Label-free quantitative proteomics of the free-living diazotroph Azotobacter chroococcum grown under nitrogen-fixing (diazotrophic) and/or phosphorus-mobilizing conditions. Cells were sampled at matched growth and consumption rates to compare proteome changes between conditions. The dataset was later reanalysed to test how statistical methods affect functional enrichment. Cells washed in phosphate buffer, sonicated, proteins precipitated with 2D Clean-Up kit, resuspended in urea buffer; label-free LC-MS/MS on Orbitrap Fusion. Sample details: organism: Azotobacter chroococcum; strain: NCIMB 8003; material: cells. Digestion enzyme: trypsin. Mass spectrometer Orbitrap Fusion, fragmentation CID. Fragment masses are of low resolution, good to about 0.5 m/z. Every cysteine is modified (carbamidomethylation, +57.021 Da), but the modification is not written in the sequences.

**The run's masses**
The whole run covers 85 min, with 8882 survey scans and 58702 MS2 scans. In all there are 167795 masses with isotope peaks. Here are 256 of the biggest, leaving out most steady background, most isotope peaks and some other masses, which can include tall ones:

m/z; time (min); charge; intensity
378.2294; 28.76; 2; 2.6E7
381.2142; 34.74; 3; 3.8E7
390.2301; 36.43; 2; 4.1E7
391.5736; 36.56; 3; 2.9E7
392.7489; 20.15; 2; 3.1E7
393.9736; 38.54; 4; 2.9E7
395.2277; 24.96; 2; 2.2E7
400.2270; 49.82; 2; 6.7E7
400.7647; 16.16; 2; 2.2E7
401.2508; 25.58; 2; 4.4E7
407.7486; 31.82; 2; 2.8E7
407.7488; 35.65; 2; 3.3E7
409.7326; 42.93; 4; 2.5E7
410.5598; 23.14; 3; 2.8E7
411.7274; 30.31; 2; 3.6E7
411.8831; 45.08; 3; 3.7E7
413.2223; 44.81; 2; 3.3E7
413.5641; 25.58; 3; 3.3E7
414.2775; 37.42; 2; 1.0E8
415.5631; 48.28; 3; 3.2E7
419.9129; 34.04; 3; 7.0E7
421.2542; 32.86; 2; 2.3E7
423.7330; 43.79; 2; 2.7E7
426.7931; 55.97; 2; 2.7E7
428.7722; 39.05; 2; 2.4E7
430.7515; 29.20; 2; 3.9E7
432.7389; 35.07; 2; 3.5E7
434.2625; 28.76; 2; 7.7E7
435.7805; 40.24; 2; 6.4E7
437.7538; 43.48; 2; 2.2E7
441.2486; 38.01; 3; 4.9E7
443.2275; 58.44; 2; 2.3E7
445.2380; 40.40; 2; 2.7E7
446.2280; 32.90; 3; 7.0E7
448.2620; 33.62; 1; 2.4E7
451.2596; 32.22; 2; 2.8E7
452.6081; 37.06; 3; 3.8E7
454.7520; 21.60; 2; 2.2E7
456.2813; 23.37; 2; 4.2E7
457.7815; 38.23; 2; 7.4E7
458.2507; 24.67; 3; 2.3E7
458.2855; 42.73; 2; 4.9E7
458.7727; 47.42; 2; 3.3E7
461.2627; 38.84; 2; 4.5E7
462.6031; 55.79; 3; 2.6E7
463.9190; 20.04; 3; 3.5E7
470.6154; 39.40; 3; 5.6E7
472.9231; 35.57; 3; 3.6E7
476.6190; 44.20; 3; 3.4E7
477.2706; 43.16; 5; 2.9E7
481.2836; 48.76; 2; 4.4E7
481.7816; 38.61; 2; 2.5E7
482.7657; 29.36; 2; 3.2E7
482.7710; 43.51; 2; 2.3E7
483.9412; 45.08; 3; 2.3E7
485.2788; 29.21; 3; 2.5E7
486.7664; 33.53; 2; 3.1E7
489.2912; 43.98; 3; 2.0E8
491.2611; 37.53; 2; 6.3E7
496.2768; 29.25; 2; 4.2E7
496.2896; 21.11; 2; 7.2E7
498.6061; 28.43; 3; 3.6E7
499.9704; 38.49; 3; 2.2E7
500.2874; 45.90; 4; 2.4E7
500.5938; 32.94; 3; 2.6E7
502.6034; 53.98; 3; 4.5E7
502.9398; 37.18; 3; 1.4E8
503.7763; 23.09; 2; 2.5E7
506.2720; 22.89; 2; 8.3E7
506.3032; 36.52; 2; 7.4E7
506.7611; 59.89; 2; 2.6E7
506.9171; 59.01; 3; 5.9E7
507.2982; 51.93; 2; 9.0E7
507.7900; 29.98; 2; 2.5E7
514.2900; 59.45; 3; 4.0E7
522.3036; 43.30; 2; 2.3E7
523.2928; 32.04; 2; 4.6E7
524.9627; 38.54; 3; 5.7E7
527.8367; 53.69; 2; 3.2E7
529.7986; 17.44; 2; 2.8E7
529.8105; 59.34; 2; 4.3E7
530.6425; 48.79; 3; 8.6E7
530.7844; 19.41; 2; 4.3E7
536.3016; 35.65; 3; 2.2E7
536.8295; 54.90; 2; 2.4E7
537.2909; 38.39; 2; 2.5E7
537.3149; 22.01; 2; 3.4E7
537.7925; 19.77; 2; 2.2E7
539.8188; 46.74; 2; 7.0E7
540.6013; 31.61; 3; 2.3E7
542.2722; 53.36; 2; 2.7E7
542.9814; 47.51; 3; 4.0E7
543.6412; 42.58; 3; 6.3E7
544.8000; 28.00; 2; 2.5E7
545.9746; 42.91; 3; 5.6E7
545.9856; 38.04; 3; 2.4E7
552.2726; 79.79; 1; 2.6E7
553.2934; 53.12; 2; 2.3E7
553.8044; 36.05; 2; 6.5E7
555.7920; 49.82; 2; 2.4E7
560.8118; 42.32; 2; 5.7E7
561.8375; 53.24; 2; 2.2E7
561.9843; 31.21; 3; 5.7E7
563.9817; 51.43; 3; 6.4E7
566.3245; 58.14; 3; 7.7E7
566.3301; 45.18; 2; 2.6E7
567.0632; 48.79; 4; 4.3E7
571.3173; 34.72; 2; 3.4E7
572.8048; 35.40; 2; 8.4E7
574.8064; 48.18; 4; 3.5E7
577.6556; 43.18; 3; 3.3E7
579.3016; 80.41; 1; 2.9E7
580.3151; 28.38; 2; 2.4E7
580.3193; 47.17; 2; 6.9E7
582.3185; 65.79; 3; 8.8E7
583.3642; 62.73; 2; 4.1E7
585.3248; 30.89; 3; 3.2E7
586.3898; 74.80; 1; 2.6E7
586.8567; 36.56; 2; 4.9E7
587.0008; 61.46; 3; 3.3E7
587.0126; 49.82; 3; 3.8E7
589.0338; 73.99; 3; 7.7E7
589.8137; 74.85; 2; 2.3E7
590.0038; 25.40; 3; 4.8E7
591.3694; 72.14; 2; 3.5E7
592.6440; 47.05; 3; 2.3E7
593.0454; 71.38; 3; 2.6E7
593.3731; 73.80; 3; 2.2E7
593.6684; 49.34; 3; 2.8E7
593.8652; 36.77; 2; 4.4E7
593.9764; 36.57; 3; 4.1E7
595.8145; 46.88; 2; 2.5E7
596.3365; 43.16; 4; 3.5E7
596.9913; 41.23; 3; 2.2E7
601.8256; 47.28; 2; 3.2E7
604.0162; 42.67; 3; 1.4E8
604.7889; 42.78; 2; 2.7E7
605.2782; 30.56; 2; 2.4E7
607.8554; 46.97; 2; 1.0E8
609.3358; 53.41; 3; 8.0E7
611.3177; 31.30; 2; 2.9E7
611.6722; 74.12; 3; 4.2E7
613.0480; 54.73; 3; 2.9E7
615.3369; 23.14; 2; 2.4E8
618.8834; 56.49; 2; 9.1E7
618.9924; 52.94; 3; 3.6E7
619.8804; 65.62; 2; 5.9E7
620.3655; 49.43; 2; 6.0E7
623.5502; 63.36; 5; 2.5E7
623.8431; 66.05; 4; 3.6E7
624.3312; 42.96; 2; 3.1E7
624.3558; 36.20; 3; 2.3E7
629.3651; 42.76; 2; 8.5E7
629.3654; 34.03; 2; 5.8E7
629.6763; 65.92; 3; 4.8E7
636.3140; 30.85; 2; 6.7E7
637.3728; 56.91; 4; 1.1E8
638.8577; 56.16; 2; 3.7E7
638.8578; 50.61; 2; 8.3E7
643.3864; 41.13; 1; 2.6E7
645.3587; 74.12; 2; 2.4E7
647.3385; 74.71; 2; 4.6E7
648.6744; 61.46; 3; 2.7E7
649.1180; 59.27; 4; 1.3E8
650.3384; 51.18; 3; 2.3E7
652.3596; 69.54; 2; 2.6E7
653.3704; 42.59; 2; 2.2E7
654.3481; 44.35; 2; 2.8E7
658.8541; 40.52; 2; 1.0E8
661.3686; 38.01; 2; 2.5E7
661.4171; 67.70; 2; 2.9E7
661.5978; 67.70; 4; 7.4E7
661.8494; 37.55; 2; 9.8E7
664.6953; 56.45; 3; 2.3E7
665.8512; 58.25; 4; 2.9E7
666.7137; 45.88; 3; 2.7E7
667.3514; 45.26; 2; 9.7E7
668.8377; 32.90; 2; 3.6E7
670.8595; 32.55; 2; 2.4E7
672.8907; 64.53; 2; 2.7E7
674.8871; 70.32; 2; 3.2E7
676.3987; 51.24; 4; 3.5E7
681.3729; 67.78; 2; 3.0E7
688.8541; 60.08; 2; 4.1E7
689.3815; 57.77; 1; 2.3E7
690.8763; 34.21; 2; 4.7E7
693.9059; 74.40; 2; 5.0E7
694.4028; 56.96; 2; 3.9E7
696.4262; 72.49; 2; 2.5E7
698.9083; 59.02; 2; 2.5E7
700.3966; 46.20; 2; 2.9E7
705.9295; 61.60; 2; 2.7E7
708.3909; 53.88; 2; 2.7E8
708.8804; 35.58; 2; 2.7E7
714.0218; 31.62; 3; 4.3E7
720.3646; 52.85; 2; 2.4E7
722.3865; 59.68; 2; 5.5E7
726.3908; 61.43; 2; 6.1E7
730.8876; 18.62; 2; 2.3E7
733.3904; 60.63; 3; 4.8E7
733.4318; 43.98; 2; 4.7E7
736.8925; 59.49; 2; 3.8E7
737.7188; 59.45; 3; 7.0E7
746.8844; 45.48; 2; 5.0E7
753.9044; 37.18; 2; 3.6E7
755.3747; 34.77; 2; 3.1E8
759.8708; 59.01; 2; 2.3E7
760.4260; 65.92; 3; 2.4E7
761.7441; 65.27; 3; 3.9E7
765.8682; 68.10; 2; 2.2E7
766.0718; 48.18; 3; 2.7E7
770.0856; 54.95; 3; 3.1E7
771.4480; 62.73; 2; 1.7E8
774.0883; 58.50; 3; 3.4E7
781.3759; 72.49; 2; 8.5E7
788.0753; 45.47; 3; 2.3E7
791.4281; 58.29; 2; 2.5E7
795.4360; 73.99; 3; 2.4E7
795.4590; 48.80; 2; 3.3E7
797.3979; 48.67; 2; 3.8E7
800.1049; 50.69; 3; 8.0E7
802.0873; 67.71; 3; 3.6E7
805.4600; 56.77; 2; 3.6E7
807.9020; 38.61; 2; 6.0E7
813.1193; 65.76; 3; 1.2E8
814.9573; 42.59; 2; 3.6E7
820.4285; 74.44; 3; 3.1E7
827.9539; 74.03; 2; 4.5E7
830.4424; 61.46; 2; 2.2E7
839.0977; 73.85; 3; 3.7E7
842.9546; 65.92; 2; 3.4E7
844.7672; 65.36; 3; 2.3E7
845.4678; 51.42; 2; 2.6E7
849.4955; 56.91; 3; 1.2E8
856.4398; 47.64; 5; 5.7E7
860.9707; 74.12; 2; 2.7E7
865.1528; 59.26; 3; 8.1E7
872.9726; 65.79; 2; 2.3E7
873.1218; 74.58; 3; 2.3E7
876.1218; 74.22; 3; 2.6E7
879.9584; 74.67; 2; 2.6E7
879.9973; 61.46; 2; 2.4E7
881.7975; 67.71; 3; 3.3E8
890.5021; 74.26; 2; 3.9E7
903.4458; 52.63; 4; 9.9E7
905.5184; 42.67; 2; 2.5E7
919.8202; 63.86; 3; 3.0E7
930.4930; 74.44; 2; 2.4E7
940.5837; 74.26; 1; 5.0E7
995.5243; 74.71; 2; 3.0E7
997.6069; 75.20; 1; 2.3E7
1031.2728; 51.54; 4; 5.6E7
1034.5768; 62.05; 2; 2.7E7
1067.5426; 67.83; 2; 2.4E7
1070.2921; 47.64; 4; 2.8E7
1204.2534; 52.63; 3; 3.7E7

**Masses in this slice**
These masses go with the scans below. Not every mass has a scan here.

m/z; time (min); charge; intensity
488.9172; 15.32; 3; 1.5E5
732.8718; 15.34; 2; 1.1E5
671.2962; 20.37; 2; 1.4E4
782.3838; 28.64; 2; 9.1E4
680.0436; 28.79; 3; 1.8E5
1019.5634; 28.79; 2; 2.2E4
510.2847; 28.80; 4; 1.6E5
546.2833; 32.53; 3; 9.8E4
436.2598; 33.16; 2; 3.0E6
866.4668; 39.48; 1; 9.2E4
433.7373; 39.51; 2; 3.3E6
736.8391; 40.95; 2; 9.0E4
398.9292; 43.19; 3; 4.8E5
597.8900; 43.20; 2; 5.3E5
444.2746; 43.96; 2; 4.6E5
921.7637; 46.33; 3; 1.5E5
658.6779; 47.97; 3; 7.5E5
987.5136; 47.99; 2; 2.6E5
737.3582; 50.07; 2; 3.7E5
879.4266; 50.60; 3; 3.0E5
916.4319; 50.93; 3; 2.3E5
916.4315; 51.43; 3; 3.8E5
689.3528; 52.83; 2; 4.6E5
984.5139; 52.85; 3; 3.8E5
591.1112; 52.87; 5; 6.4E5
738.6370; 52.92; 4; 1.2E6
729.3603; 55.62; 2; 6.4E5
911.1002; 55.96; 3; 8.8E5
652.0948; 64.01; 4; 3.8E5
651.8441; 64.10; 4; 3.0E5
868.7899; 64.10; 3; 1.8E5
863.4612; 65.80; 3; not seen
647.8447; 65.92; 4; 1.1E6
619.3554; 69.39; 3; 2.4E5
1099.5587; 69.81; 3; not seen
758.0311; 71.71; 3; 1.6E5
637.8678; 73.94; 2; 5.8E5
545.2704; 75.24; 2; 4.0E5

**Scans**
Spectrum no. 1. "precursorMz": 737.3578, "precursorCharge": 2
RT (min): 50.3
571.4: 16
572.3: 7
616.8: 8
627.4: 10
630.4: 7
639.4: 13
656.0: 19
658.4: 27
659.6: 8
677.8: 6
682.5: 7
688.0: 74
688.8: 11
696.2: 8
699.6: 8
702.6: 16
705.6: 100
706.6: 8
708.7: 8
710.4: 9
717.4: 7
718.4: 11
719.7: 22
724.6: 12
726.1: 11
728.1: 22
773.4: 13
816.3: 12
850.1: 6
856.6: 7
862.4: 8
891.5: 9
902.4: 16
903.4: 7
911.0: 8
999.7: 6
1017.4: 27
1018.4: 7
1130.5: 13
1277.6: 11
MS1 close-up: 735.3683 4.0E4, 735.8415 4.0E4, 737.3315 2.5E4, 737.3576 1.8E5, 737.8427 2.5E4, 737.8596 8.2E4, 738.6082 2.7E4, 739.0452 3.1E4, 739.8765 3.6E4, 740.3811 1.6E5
Match: VPM(ox)IDEDSPLGER
Estimated confidence: almost certain
Peak assignments:
688.0,y12++
658.4,y6
1017.4,y9
571.4,y5
902.4,y8
639.4,y11++
773.4,y7
1130.5,y10
816.3,b7
1277.6,y11
659.6,y6 isotope
903.4,b8
1018.4,y9 isotope
572.3,b5
630.4,y11-H2O++

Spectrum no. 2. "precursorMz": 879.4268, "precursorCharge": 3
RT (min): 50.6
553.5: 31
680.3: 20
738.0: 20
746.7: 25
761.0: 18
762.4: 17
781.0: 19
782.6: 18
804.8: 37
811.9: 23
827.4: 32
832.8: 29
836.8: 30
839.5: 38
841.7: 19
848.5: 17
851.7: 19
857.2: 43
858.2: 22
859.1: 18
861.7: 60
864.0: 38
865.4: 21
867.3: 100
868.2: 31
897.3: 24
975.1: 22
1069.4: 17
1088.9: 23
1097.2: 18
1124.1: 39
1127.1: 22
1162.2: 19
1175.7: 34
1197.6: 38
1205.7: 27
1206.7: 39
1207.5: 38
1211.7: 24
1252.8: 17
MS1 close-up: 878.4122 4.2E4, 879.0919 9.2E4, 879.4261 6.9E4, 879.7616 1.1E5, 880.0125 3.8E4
Match: unknown

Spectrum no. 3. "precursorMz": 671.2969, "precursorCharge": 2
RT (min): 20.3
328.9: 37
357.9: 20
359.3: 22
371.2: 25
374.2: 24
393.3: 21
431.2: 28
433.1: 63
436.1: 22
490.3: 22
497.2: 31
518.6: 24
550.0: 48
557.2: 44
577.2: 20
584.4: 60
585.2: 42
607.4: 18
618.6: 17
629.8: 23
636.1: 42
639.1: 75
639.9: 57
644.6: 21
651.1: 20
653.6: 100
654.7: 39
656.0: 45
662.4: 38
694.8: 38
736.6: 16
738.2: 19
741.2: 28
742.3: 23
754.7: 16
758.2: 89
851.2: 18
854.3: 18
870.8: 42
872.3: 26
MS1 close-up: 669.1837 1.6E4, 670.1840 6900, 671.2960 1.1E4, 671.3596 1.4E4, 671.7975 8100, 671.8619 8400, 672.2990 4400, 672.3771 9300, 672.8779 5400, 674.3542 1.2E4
Match: AGDLDEHDDQAR
Estimated confidence: more likely than not
Peak assignments:
584.4,b11++
550.0,y9++
636.1,y11++
662.4,p-H2O++
741.2,y6
371.2,y6++
374.2,y3
738.2,b7
607.4,y10++

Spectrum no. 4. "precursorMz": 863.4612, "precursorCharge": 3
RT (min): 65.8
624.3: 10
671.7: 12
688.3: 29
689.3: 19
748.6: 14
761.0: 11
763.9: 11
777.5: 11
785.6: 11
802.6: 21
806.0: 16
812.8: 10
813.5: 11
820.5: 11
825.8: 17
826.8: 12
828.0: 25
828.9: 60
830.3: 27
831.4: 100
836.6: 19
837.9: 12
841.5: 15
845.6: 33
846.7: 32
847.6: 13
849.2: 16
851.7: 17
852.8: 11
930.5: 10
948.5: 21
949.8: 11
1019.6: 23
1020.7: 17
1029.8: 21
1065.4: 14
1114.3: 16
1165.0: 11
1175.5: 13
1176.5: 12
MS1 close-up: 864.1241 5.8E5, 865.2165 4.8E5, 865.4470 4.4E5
Match: MQAEAQAKAEAAAAAGVAFLAENAKR
Estimated confidence: highly likely
Peak assignments:
688.3,y6
1019.6,y9
1029.8,y21++
948.5,y8
1020.7,y9 isotope
1065.4,y22++
1175.5,y11
785.6,b17++
1165.0,y24++

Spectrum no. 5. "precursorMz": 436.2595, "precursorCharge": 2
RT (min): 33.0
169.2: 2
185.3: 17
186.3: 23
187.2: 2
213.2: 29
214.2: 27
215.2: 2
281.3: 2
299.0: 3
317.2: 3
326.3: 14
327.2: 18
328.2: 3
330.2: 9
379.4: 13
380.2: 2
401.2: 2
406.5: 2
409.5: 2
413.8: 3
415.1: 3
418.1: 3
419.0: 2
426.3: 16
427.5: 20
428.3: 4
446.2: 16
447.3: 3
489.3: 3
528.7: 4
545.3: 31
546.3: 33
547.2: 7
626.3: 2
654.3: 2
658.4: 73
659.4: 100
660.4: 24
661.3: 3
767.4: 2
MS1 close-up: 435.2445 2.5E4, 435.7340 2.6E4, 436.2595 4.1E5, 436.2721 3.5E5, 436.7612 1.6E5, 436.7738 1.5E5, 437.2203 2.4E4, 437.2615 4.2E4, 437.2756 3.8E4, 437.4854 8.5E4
Match: NVLVEAAR
Estimated confidence: almost certain
Peak assignments:
658.4,y6
545.3,y5
214.2,b2
186.3,a2
427.5,p-H2O++
327.2,b3
446.2,y4
426.3,b4
379.4,y7++
317.2,y3
447.3,y4 isotope
626.3,b6

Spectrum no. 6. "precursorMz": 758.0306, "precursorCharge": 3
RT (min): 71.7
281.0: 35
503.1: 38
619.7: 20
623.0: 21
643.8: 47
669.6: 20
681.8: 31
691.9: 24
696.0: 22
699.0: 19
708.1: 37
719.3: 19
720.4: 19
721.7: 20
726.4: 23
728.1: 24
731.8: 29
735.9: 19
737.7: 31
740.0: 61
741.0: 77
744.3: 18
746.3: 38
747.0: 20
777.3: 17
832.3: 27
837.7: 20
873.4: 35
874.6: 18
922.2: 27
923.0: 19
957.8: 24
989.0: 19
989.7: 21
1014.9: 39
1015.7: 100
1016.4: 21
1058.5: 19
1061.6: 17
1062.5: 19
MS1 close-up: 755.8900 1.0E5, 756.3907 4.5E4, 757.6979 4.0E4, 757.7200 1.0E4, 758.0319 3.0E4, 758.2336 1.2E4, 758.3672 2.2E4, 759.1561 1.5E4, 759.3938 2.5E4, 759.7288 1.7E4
Match: NQDAPRSEEWGQGFFLDFK as its M+1 isotope
Estimated confidence: almost certain
Peak assignments:
1014.9,y17++
873.4,y7
922.2,y15++
957.8,y16++
623.0,y10++
989.7,b17++
669.6,y5
1058.5,y9
719.3,b13-H2O++
874.6,y7 isotope

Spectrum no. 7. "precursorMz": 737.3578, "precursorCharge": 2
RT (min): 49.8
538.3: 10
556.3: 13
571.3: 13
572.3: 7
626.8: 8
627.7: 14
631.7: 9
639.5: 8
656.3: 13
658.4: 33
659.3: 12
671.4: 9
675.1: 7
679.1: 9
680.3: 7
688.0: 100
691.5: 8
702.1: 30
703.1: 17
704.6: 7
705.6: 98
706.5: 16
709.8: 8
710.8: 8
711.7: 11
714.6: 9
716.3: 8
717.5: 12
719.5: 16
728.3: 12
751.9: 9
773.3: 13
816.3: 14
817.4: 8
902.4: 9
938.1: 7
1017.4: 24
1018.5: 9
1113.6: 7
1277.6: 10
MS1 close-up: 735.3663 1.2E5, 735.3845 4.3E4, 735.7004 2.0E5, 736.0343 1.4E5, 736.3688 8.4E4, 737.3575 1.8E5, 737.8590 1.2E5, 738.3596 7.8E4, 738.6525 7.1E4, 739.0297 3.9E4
The same precursor as scan 1. Shared peaks include that scan's y5, y6, y7, y8, y9, y11, y11++ and y12++.
Match: VPM(ox)IDEDSPLGER
Estimated confidence: almost certain
Peak assignments:
688.0,y12++
658.4,y6
1017.4,y9
816.3,b7
571.3,y5
773.3,y7
728.3,p-H2O++
659.3,y6 isotope
1277.6,y11
902.4,y8
1018.5,y9 isotope
639.5,y11++
817.4,b7 isotope
572.3,b5

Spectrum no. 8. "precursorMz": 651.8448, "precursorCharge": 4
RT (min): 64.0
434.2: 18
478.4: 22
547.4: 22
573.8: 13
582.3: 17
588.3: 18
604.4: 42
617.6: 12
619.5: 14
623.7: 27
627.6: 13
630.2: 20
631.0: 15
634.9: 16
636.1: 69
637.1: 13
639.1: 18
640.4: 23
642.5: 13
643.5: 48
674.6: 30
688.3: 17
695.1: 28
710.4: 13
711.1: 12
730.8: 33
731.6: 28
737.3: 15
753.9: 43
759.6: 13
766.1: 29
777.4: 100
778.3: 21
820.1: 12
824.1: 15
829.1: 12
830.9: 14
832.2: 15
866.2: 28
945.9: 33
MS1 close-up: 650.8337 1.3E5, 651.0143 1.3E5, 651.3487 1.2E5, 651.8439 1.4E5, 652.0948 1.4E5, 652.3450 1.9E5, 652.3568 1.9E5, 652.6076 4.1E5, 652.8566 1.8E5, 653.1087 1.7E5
Match: M(ox)QAEAQAKAEAAAAAGVAFLAENAKR
Estimated confidence: almost certain
Peak assignments:
777.4,y24+++
753.9,y23+++
730.8,y15++
766.1,y16++
695.1,y14++
866.2,y18++
547.4,b5
688.3,y6
830.9,y17++
829.1,b18++
820.1,b18-H2O++ or y25+++
617.6,y5

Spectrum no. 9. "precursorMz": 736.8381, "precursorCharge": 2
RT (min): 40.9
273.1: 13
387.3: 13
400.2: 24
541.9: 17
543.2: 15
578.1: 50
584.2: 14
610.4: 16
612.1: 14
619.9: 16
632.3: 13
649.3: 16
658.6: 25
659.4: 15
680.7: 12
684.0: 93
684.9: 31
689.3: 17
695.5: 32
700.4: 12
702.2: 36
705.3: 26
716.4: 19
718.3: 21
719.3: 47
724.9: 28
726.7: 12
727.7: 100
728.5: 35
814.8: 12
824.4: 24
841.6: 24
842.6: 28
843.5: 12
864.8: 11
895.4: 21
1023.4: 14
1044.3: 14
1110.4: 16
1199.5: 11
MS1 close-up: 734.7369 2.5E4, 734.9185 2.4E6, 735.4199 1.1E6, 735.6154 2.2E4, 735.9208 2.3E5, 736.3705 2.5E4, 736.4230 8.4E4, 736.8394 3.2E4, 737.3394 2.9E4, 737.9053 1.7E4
Match: SFQTNAEMMNTAK
Estimated confidence: highly likely
Peak assignments:
727.7,p-H2O++
578.1,b5
695.5,y6
824.4,y7
895.4,y8
649.3,b6
1110.4,y10
619.9,y11++
1023.4,b9-NH3
632.3,b6-NH3

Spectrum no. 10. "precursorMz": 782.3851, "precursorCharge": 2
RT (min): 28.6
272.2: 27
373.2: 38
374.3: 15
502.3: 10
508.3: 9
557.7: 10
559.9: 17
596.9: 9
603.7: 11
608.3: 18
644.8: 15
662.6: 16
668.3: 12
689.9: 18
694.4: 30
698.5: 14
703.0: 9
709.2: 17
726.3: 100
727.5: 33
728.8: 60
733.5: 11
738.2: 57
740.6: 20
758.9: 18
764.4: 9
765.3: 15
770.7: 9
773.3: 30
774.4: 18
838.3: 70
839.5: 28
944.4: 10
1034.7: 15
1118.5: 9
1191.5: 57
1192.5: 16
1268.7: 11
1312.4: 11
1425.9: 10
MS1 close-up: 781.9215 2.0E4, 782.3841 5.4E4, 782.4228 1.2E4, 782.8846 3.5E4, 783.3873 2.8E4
Match: HASPSQTEPQQPVSA
Estimated confidence: almost certain
Peak assignments:
726.3,y7
838.3,b8
738.2,b14++
1191.5,b11
373.2,y4
727.5,y7 isotope
694.4,b13++
773.3,p-H2O++
839.5,b8 isotope
608.3,b6
709.2,b7
1192.5,b11 isotope
644.8,b12++
1268.7,y12

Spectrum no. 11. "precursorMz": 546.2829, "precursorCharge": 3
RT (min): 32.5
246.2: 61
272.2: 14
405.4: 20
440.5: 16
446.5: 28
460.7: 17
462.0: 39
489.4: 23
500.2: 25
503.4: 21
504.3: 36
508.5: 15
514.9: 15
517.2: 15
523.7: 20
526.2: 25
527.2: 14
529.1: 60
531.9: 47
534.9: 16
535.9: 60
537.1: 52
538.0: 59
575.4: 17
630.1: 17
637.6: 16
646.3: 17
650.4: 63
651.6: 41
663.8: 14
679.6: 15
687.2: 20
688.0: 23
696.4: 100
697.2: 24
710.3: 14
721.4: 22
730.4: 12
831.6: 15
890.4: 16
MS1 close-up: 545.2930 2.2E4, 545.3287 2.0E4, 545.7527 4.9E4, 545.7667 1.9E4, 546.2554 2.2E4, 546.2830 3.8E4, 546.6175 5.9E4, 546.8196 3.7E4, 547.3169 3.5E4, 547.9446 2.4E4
Match: unknown

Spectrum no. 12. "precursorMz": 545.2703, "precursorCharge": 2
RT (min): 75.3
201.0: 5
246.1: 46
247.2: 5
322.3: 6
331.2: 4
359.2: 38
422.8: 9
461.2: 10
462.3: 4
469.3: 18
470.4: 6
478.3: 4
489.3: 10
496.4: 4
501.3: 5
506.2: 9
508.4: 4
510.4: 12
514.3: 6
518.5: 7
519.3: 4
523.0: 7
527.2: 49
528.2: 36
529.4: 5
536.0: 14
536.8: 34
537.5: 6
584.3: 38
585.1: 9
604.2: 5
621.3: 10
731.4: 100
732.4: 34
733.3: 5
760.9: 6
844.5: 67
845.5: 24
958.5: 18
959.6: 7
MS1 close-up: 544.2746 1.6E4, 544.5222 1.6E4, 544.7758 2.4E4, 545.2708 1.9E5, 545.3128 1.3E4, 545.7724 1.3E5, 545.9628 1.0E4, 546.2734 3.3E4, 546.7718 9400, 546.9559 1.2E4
Match: MNLFDFFR
Estimated confidence: about even
Close rivals: MNIFDFFR (about even)
Mass alone cannot separate the I and L versions.
Peak assignments, assuming the first:
731.4,y5
844.5,y6
246.1,b2
359.2,b3
584.3,y4
732.4,y5 isotope
845.5,y6 isotope
469.3,y3
958.5,y7
536.0,p-H2O++
621.3,b5
489.3,b4-NH3
422.8,y6++
585.1,y4 isotope
506.2,b4
959.6,y7 isotope
322.3,y2
470.4,y3 isotope
604.2,b5-NH3
478.3,a4
331.2,a3

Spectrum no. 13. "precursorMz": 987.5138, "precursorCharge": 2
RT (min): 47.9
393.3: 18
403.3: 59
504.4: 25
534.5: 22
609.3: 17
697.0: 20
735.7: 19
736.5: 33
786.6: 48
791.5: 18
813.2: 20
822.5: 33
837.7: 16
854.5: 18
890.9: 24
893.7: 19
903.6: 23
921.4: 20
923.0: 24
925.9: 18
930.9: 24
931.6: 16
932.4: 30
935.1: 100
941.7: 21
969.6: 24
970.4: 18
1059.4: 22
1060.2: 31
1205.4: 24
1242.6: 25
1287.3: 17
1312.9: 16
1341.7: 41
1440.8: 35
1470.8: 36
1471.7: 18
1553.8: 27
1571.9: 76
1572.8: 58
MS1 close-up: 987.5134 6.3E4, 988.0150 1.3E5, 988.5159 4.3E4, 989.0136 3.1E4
Match: LGHLLGSLHQGEVETPAES
Estimated confidence: almost certain
Peak assignments:
935.1,b18++
1571.9,b15
403.3,y4
1572.8,b15 isotope
786.6,b15++
1341.7,b13
1470.8,b14
1440.8,y14
1553.8,y15
504.4,y5
1242.6,b12
930.9,y18++
534.5,b5
893.7,y17-H2O++
791.5,b8
393.3,a4
1471.7,b14 isotope

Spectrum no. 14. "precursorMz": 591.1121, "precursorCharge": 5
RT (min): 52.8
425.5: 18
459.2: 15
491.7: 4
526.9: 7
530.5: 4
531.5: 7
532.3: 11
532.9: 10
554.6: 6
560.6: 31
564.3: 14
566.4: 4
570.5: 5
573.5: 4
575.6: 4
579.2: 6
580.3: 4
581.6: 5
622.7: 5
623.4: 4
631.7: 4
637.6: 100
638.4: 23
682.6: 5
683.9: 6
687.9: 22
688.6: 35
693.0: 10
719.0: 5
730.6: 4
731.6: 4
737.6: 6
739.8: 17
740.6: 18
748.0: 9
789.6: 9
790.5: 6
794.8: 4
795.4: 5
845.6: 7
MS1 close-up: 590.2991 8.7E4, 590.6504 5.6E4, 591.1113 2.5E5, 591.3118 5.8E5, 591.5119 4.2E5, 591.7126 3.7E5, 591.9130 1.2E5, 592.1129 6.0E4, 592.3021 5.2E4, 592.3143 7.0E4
Match: ALNACGYKIASITDVTPIPHN(deam)GCRPPK
Estimated confidence: more likely than not
Peak assignments:
637.6,y11++
687.9,y12++
739.8,b14++
564.3,y15+++
532.3,y9++ or b10++
789.6,b15++
845.6,y15++
737.6,y13++
682.6,b13++

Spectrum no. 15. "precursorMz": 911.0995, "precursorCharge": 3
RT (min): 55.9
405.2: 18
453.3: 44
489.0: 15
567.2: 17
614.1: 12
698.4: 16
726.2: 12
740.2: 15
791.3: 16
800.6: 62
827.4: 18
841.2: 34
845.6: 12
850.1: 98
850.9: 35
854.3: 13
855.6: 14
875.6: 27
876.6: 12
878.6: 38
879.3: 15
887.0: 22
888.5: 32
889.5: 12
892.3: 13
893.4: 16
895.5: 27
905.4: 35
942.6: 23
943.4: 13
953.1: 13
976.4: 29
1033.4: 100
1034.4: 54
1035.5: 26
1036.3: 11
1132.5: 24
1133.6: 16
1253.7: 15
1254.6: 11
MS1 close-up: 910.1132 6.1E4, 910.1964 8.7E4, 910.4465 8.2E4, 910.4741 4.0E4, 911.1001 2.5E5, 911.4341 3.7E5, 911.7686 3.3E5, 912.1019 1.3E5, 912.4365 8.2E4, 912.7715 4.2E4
Match: NVGKLDAEDPDVGTGMVGAPACGDVMR
Estimated confidence: highly likely
Peak assignments:
1033.4,y10
850.1,b17++
800.6,b16++
1034.4,y10 isotope
453.3,y8++
878.6,b18++
905.4,y8
976.4,y9
895.5,y18++
1132.5,y11
942.6,b9
827.4,b8
405.2,y3
698.4,b7
791.3,y7-NH3 or b16-H2O++
1133.6,y11 isotope
740.2,y15++
1253.7,b12
489.0,y9++
953.1,y19++
943.4,b9 isotope
1254.6,b12 isotope

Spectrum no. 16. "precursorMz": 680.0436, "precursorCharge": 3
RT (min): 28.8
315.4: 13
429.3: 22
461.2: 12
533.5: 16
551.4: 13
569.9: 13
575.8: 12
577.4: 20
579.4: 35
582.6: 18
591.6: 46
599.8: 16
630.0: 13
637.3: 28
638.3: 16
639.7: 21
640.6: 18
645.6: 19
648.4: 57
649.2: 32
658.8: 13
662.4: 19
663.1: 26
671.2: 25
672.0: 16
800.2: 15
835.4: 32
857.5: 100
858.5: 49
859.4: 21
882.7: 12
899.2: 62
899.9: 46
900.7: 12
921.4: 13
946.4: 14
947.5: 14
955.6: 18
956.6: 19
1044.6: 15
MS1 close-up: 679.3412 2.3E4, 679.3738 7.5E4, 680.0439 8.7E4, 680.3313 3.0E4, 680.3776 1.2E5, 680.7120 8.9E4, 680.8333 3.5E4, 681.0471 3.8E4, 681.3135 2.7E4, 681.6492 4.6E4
Match: KIKAAQYVAAHPGEVCPAK
Estimated confidence: almost certain
Peak assignments:
857.5,y8
899.2,y17++
858.5,y8 isotope
591.6,b11++
835.4,y16++
429.3,y8++
955.6,y18++ or b9-H2O
582.6,b11-H2O++
599.8,y17+++
533.5,y10++ or y15+++
1044.6,b10
946.4,b18++ or y18-H2O++
315.4,y3

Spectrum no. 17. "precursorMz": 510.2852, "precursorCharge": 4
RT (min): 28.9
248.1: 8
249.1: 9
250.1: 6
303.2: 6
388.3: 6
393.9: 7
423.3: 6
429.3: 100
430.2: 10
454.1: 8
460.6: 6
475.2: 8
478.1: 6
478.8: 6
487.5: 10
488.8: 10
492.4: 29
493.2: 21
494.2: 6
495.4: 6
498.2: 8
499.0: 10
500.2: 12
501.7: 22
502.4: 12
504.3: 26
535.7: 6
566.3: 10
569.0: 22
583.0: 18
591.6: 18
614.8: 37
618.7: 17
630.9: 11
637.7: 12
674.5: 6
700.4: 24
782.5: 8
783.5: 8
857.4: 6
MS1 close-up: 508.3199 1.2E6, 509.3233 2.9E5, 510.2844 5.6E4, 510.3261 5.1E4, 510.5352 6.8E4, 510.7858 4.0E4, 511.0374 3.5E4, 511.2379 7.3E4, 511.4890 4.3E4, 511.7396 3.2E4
Same neutral mass as scan 16, in a different charge state and at about the same time. The peaks in common include scan 16's b11++, y8 and y8++.
Match: KIKAAQYVAAHPGEVCPAK
Estimated confidence: almost certain
Peak assignments:
429.3,y8++
569.0,y11++
591.6,b11++
618.7,y12++
630.9,b12-H2O++
487.5,b9++
498.2,y9++
475.2,y4
782.5,b15++
857.4,y8
423.3,b4-H2O

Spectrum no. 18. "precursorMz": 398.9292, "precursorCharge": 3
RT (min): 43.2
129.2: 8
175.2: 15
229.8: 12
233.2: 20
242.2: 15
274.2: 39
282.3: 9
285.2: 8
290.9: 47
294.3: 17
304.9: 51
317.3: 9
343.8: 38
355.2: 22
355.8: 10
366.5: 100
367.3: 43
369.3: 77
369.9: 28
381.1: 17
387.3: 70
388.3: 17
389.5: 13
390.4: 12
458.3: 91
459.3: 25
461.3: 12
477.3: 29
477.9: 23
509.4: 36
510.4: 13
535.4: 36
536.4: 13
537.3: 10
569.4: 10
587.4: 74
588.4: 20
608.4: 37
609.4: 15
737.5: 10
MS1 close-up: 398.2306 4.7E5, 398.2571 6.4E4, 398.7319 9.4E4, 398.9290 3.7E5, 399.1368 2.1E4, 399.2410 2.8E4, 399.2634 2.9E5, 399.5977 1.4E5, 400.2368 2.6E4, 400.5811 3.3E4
Match: LKPVAVEAIVR
Estimated confidence: almost certain
Peak assignments:
458.3,y4
369.3,b7++ or y3-H2O
587.4,y5
387.3,y3
304.9,b6++
274.2,y2
343.8,y6++
608.4,b6
509.4,b5
477.3,y9++
459.3,y4 isotope
588.4,y5 isotope
294.3,y5++
388.3,y3 isotope
242.2,b2
175.2,y1
609.4,b6 isotope
510.4,b5 isotope
461.3,b9++
229.8,y4++
737.5,b7
569.4,y5-H2O
285.2,y5-H2O++

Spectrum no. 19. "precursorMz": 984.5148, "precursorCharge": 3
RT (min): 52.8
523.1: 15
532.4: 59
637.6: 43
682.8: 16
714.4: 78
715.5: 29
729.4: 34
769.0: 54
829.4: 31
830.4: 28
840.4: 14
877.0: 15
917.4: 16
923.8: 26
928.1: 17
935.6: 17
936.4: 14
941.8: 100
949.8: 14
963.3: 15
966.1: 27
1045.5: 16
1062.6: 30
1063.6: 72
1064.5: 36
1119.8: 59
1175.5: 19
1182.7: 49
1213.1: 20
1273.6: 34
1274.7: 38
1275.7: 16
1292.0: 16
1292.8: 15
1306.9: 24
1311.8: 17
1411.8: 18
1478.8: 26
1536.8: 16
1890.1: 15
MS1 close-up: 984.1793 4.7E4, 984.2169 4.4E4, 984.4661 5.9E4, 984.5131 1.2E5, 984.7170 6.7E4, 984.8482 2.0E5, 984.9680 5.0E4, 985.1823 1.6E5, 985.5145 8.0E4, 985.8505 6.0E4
Match: ALNACGYKIASITDVTPIPHN(deam)GCRPPK
Estimated confidence: highly likely
Peak assignments:
714.4,y6
1063.6,y9
1119.8,b21++
637.6,y11++
1064.5,y9 isotope
1273.6,y11
829.4,y7
715.5,y6 isotope
1478.8,b14
1292.0,y23++
682.8,b13++
1045.5,y9-H2O or b10-NH3
1890.1,y17
840.4,b16++

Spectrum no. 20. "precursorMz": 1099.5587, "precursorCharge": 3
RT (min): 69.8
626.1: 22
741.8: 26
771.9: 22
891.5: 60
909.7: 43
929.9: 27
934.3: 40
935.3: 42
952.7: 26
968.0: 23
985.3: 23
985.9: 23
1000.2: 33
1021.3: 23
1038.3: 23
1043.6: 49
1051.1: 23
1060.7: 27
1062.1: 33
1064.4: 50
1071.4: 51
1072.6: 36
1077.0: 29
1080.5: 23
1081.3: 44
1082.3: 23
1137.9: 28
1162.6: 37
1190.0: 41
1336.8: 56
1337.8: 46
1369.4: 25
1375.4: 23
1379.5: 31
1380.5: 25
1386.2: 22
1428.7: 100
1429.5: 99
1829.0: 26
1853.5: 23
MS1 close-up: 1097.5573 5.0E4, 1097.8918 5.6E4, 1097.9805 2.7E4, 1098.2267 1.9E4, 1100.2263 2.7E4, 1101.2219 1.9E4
Match: unknown

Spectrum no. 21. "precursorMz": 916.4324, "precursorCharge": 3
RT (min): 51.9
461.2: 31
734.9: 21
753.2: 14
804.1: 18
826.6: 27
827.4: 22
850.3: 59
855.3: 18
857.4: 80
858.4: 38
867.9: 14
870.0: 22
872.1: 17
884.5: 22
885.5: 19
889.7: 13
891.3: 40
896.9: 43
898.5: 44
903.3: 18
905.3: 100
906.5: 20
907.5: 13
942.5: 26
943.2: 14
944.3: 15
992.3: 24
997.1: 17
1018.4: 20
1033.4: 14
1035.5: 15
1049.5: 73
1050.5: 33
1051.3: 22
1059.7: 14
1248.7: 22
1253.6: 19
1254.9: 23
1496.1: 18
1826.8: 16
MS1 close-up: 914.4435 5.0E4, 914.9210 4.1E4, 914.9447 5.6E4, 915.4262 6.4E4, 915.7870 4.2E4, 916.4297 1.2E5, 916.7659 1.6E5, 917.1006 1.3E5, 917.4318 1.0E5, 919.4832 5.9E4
Relative to scan 15, this peptide measures about 16.00 Da heavier. Shared peaks include that scan's b9, b12 and b17++. Moved by the same mass, divided by the ion's charge: scan 15's y8++ to 461.2, y10 to 1049.5.
Match: NVGKLDAEDPDVGTGMVGAPACGDVM(ox)R
Estimated confidence: highly likely
Peak assignments:
1049.5,y10
850.3,b17++
1050.5,y10 isotope
461.2,y8++
826.6,y24+++
942.5,b9
734.9,b15++
1253.6,b12
903.3,y18++ or y8-H2O
855.3,y17++
1826.8,b19
753.2,y6

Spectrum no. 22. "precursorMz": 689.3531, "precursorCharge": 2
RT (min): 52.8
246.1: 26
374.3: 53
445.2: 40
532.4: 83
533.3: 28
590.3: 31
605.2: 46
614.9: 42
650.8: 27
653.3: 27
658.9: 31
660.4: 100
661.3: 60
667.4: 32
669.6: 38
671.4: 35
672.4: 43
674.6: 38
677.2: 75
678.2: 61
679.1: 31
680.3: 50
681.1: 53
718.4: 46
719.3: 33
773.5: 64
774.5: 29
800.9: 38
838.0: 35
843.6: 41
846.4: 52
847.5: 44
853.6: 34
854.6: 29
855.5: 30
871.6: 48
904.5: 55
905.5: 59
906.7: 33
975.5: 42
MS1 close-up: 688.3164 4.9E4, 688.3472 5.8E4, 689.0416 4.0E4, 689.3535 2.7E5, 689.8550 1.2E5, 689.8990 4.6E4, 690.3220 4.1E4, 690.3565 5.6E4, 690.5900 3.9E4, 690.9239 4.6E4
Match: DSSLAMLQSAQAR
Estimated confidence: almost certain
Peak assignments:
660.4,y6
532.4,y5
773.5,y7
904.5,y8
374.3,y3
846.4,b8
680.3,p-H2O++
605.2,b6
718.4,b7
975.5,y9
445.2,y4
774.5,y7 isotope
533.3,y5 isotope
246.1,y2

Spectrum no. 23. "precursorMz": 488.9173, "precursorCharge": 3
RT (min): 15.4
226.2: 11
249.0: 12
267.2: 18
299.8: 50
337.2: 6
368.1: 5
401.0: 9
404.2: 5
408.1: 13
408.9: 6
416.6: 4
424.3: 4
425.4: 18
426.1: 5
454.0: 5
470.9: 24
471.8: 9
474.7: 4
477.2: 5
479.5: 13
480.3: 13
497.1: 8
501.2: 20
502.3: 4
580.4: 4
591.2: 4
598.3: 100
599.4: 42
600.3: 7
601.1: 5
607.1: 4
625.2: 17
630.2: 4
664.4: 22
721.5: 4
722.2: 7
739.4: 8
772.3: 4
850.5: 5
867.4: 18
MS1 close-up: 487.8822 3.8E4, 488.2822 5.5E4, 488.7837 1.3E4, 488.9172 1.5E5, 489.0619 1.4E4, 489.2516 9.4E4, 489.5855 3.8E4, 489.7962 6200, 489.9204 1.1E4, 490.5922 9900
Match: HETEQNKPPAASR
Estimated confidence: almost certain
Peak assignments:
598.3,y6
299.8,y6++
599.4,y6 isotope
664.4,y12++
501.2,y5
267.2,b2
425.4,b7-H2O++
867.4,b7
625.2,b5
249.0,b4++ or b2-H2O
497.1,b4
739.4,b6
722.2,b6-NH3
404.2,y4
368.1,b3
502.3,y5 isotope
580.4,y6-H2O

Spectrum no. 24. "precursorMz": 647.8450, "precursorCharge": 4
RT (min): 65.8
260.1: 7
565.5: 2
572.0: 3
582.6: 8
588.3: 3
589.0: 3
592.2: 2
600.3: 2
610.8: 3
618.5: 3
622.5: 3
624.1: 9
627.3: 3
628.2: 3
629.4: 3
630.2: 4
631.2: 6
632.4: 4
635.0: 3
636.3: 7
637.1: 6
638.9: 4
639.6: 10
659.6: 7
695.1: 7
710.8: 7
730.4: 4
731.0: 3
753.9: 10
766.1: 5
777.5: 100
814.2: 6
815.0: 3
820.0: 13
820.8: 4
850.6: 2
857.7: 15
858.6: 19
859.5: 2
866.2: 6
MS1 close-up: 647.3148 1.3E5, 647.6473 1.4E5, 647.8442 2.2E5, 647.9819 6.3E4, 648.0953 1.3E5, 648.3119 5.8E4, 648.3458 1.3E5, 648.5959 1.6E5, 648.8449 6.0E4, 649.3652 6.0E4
Compared with scan 8, the neutral mass is about 16.00 Da lighter. Shared peaks include scan 8's y14++, y16++, y18++, y23+++ and y24+++.
Match: MQAEAQAKAEAAAAAGVAFLAENAKR
Estimated confidence: almost certain
Peak assignments:
777.5,y24+++
858.6,b8
820.0,y25+++
753.9,y23+++
624.1,y12++
260.1,b2
695.1,y14++
866.2,y18++
766.1,y16++
730.4,b7
859.5,b8 isotope

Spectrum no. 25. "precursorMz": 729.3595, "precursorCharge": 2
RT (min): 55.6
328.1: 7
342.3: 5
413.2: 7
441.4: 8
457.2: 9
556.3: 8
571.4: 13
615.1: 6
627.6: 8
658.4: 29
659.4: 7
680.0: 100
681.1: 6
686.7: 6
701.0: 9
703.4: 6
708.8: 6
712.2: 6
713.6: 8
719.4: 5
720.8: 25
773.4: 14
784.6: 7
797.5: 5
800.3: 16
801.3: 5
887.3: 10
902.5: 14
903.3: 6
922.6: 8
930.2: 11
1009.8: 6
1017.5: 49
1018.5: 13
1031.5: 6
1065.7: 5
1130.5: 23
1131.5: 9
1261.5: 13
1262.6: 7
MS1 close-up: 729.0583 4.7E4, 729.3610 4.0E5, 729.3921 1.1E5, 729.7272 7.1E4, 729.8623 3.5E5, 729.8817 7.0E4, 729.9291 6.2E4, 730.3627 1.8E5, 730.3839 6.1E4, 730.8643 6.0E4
Relative to scan 1, the neutral mass is about 16.00 Da lighter. Recurring here: that scan's y5, y6, y7, y8, y9 and y10. Moved by the same mass, divided by the ion's charge: that scan's b5 to 556.3, b7 to 800.3, b8 to 887.3, y11 to 1261.5, y12++ to 680.0.
Match: VPMIDEDSPLGER
Estimated confidence: almost certain
Peak assignments:
680.0,y12++
1017.5,y9
658.4,y6
1130.5,y10
800.3,b7
902.5,y8
773.4,y7
571.4,y5
1018.5,y9 isotope
1261.5,y11
887.3,b8
1131.5,y10 isotope
457.2,y4-NH3
441.4,b4
556.3,b5
1262.6,y11 isotope
328.1,b3
413.2,a4
659.4,y6 isotope
903.3,y8 isotope
801.3,b7 isotope

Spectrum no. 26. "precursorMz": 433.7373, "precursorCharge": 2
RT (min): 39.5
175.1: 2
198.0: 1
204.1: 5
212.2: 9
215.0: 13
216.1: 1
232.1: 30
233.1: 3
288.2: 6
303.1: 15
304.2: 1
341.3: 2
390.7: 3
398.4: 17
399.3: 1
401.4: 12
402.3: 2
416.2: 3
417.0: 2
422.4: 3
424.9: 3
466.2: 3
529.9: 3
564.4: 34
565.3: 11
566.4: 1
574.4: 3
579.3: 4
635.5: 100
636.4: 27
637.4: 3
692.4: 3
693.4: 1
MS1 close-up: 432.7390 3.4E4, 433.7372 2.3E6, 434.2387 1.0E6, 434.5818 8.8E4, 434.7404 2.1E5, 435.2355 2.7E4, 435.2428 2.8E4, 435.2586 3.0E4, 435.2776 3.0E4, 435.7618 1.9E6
Match: ACAYLLR
Estimated confidence: almost certain
Peak assignments:
635.5,y5
564.4,y4
232.1,b2
636.4,y5 isotope
398.4,y6++
303.1,b3
215.0,b2-NH3
401.4,y3
565.3,y4 isotope
288.2,y2
204.1,a2
579.3,b5
466.2,b4
424.9,p-H2O++
692.4,b6
402.3,y3 isotope
175.1,y1
693.4,b6 isotope

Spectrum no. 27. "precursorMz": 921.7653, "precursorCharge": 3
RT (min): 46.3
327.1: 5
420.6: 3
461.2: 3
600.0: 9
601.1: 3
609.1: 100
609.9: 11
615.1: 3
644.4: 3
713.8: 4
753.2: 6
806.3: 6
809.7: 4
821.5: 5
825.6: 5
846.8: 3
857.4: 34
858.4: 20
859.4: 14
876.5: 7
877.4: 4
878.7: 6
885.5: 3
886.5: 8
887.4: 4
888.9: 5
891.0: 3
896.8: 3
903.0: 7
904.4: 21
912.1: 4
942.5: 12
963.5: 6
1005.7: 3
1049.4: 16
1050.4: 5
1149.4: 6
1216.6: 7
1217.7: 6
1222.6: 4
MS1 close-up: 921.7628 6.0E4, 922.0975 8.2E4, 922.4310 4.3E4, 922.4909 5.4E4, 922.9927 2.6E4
Against scan 21, this peptide measures about 16.00 Da heavier. Recurring here: that scan's b9, y6, y8++ and y10.
Match: NVGKLDAEDPDVGTGM(ox)VGAPACGDVM(ox)R
Estimated confidence: about even
Peak assignments:
857.4,b17++
904.4,y8-NH3
1049.4,y10
942.5,b9
886.5,b18++
806.3,y7-H2O
753.2,y6
1050.4,y10 isotope
461.2,y8++

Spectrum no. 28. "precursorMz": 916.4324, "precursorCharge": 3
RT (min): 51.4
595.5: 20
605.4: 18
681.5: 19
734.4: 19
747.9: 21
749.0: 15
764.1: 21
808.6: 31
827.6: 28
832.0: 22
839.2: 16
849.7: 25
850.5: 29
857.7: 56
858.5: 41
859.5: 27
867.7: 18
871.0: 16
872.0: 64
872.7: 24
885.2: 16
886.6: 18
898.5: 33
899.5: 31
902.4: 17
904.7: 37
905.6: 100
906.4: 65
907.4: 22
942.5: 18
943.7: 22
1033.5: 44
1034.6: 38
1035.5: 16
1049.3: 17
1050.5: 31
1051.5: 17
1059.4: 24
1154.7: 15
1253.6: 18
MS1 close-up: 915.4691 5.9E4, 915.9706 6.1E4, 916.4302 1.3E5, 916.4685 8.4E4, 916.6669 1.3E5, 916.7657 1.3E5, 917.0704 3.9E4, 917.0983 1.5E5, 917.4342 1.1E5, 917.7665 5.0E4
Against scan 15, this peptide measures about 16.00 Da heavier. Recurring here: that scan's b8, b9, b12, y8 and y10. Moved by the same mass, divided by the ion's charge: scan 15's b18++ to 886.6, y15++ to 747.9.
Match: NVGKLDAEDPDVGTGM(ox)VGAPACGDVMR
Estimated confidence: highly likely
Peak assignments:
905.6,y8
1033.5,y10
808.6,y7 or b16++
827.6,b8
747.9,y15++
681.5,b7-NH3
942.5,b9
1253.6,b12
886.6,b18++
1154.7,b11

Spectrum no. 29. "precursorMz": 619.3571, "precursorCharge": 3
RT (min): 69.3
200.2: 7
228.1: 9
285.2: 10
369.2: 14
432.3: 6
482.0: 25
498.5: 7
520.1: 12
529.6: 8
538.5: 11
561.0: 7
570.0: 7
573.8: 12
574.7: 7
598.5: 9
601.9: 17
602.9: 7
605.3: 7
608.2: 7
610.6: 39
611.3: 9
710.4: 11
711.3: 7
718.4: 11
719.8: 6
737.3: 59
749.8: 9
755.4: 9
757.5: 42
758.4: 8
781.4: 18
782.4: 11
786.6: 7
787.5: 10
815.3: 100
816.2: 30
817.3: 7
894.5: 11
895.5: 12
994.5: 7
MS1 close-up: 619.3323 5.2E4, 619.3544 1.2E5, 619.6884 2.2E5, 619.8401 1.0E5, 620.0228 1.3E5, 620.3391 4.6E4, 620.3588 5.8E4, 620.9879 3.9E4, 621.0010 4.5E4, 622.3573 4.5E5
Match: NLGVGLAHSLIAYEASLK
Estimated confidence: more likely than not
Close rivals: NLGVGIAHSIIAYEASLK (less likely)
Mass alone cannot separate the I and L versions.
Peak assignments, assuming the first:
815.3,y16++
737.3,y14++
482.0,b10++
781.4,y7
573.8,b12++
894.5,y8
782.4,y7 isotope
538.5,b11++
710.4,y6
285.2,b3
755.4,b15++
228.1,b2
786.6,y15++
200.2,a2

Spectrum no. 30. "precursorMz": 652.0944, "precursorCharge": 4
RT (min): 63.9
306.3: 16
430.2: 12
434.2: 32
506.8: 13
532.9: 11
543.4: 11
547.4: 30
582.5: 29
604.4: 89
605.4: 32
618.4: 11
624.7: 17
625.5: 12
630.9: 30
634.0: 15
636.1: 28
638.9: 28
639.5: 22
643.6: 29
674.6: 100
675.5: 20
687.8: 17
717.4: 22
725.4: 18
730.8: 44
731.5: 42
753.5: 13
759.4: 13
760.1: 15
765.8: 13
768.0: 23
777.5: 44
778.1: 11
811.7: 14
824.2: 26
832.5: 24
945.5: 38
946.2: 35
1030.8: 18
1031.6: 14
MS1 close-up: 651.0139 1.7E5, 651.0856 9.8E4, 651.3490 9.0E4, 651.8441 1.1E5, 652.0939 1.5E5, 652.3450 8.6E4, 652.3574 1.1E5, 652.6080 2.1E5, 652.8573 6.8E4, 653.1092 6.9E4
Match: GNFDIGPLRHDWTLSANRLHER as its M+1 isotope
Estimated confidence: less likely
Peak assignments:
604.4,b6
605.4,b6 isotope
434.2,b4
547.4,b5
768.0,b20+++

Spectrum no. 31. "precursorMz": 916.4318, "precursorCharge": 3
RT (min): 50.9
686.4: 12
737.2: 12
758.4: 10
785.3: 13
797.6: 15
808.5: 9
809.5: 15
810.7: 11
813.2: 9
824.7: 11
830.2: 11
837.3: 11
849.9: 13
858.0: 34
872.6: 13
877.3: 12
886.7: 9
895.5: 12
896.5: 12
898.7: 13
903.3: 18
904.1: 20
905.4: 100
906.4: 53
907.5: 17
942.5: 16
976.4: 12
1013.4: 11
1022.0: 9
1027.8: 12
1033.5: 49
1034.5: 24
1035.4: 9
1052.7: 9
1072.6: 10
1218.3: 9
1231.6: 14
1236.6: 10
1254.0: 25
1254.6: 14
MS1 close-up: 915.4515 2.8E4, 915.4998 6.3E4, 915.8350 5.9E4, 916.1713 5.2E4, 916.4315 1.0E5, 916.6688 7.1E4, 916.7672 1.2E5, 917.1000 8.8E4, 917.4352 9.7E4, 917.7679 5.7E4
The same precursor as scan 28. Shared peaks include scan 28's b9, b18++, y8 and y10.
Match: NVGKLDAEDPDVGTGM(ox)VGAPACGDVMR
Estimated confidence: highly likely
Peak assignments:
905.4,y8
906.4,y8 isotope
1033.5,y10
858.0,b17++
1034.5,y10 isotope
942.5,b9
797.6,y16++
976.4,y9
737.2,y6
1236.6,b12-NH3
808.5,b16++ or y7
886.7,b18++

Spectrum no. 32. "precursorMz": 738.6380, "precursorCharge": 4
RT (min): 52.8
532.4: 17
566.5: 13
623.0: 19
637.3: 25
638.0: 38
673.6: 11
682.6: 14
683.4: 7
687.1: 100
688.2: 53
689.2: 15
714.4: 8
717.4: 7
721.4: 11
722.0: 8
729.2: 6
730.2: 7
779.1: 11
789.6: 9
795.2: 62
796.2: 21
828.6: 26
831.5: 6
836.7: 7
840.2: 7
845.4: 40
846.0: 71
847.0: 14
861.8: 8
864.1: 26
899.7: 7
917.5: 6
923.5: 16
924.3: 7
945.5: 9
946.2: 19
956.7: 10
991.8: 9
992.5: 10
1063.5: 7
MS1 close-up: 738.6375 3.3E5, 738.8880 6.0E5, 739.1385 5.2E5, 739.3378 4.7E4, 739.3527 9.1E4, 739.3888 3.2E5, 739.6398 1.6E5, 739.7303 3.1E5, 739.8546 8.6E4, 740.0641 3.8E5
The same neutral mass as scan 19, at another charge and at about the same time. Recurring here: that scan's b13++, b16++, y6, y9 and y11++.
Match: ALNACGYKIASITDVTPIPHN(deam)GCRPPK
Estimated confidence: more likely than not
Peak assignments:
795.2,y14++
845.4,y15++
637.3,y11++
923.5,y25+++
682.6,b13++
673.6,b13-H2O++
945.5,y17++ or b18++
789.6,b15++
714.4,y6
840.2,b16++
1063.5,y9

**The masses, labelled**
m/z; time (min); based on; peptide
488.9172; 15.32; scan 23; HETEQNKPPAASR
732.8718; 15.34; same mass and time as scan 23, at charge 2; HETEQNKPPAASR
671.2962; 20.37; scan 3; AGDLDEHDDQAR (uncertain)
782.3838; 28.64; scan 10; HASPSQTEPQQPVSA
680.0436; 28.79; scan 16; KIKAAQYVAAHPGEVCPAK
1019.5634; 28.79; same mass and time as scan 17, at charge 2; KIKAAQYVAAHPGEVCPAK
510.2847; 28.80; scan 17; KIKAAQYVAAHPGEVCPAK
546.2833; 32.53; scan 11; unknown
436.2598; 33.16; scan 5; NVLVEAAR
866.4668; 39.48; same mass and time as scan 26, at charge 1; ACAYLLR
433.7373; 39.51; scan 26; ACAYLLR
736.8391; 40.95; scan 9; SFQTNAEMMNTAK
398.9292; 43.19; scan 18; LKPVAVEAIVR
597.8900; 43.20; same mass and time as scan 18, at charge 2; LKPVAVEAIVR
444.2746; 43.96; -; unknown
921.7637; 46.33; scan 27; NVGKLDAEDPDVGTGM(ox)VGAPACGDVM(ox)R (uncertain)
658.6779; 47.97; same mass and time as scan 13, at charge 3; LGHLLGSLHQGEVETPAES
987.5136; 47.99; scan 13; LGHLLGSLHQGEVETPAES
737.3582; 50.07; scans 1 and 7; VPM(ox)IDEDSPLGER
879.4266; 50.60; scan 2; unknown
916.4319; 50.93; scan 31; NVGKLDAEDPDVGTGM(ox)VGAPACGDVMR
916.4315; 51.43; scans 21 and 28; NVGKLDAEDPDVGTGM(ox)VGAPACGDVMR
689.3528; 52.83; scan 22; DSSLAMLQSAQAR
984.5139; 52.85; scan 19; ALNACGYKIASITDVTPIPHN(deam)GCRPPK
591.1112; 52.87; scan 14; ALNACGYKIASITDVTPIPHN(deam)GCRPPK (uncertain)
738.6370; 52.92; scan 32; ALNACGYKIASITDVTPIPHN(deam)GCRPPK (uncertain)
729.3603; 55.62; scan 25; VPMIDEDSPLGER
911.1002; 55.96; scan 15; NVGKLDAEDPDVGTGMVGAPACGDVMR
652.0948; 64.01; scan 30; GNFDIGPLRHDWTLSANRLHER as its M+1 isotope (only a guess)
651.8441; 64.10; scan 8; M(ox)QAEAQAKAEAAAAAGVAFLAENAKR
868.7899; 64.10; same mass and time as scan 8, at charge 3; M(ox)QAEAQAKAEAAAAAGVAFLAENAKR
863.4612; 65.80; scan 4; MQAEAQAKAEAAAAAGVAFLAENAKR
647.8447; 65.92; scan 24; MQAEAQAKAEAAAAAGVAFLAENAKR
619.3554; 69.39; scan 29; NLGVGLAHSLIAYEASLK (I or L uncertain)
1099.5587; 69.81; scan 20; unknown
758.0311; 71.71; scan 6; NQDAPRSEEWGQGFFLDFK as its M+1 isotope
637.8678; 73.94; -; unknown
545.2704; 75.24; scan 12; MNLFDFFR (I or L uncertain)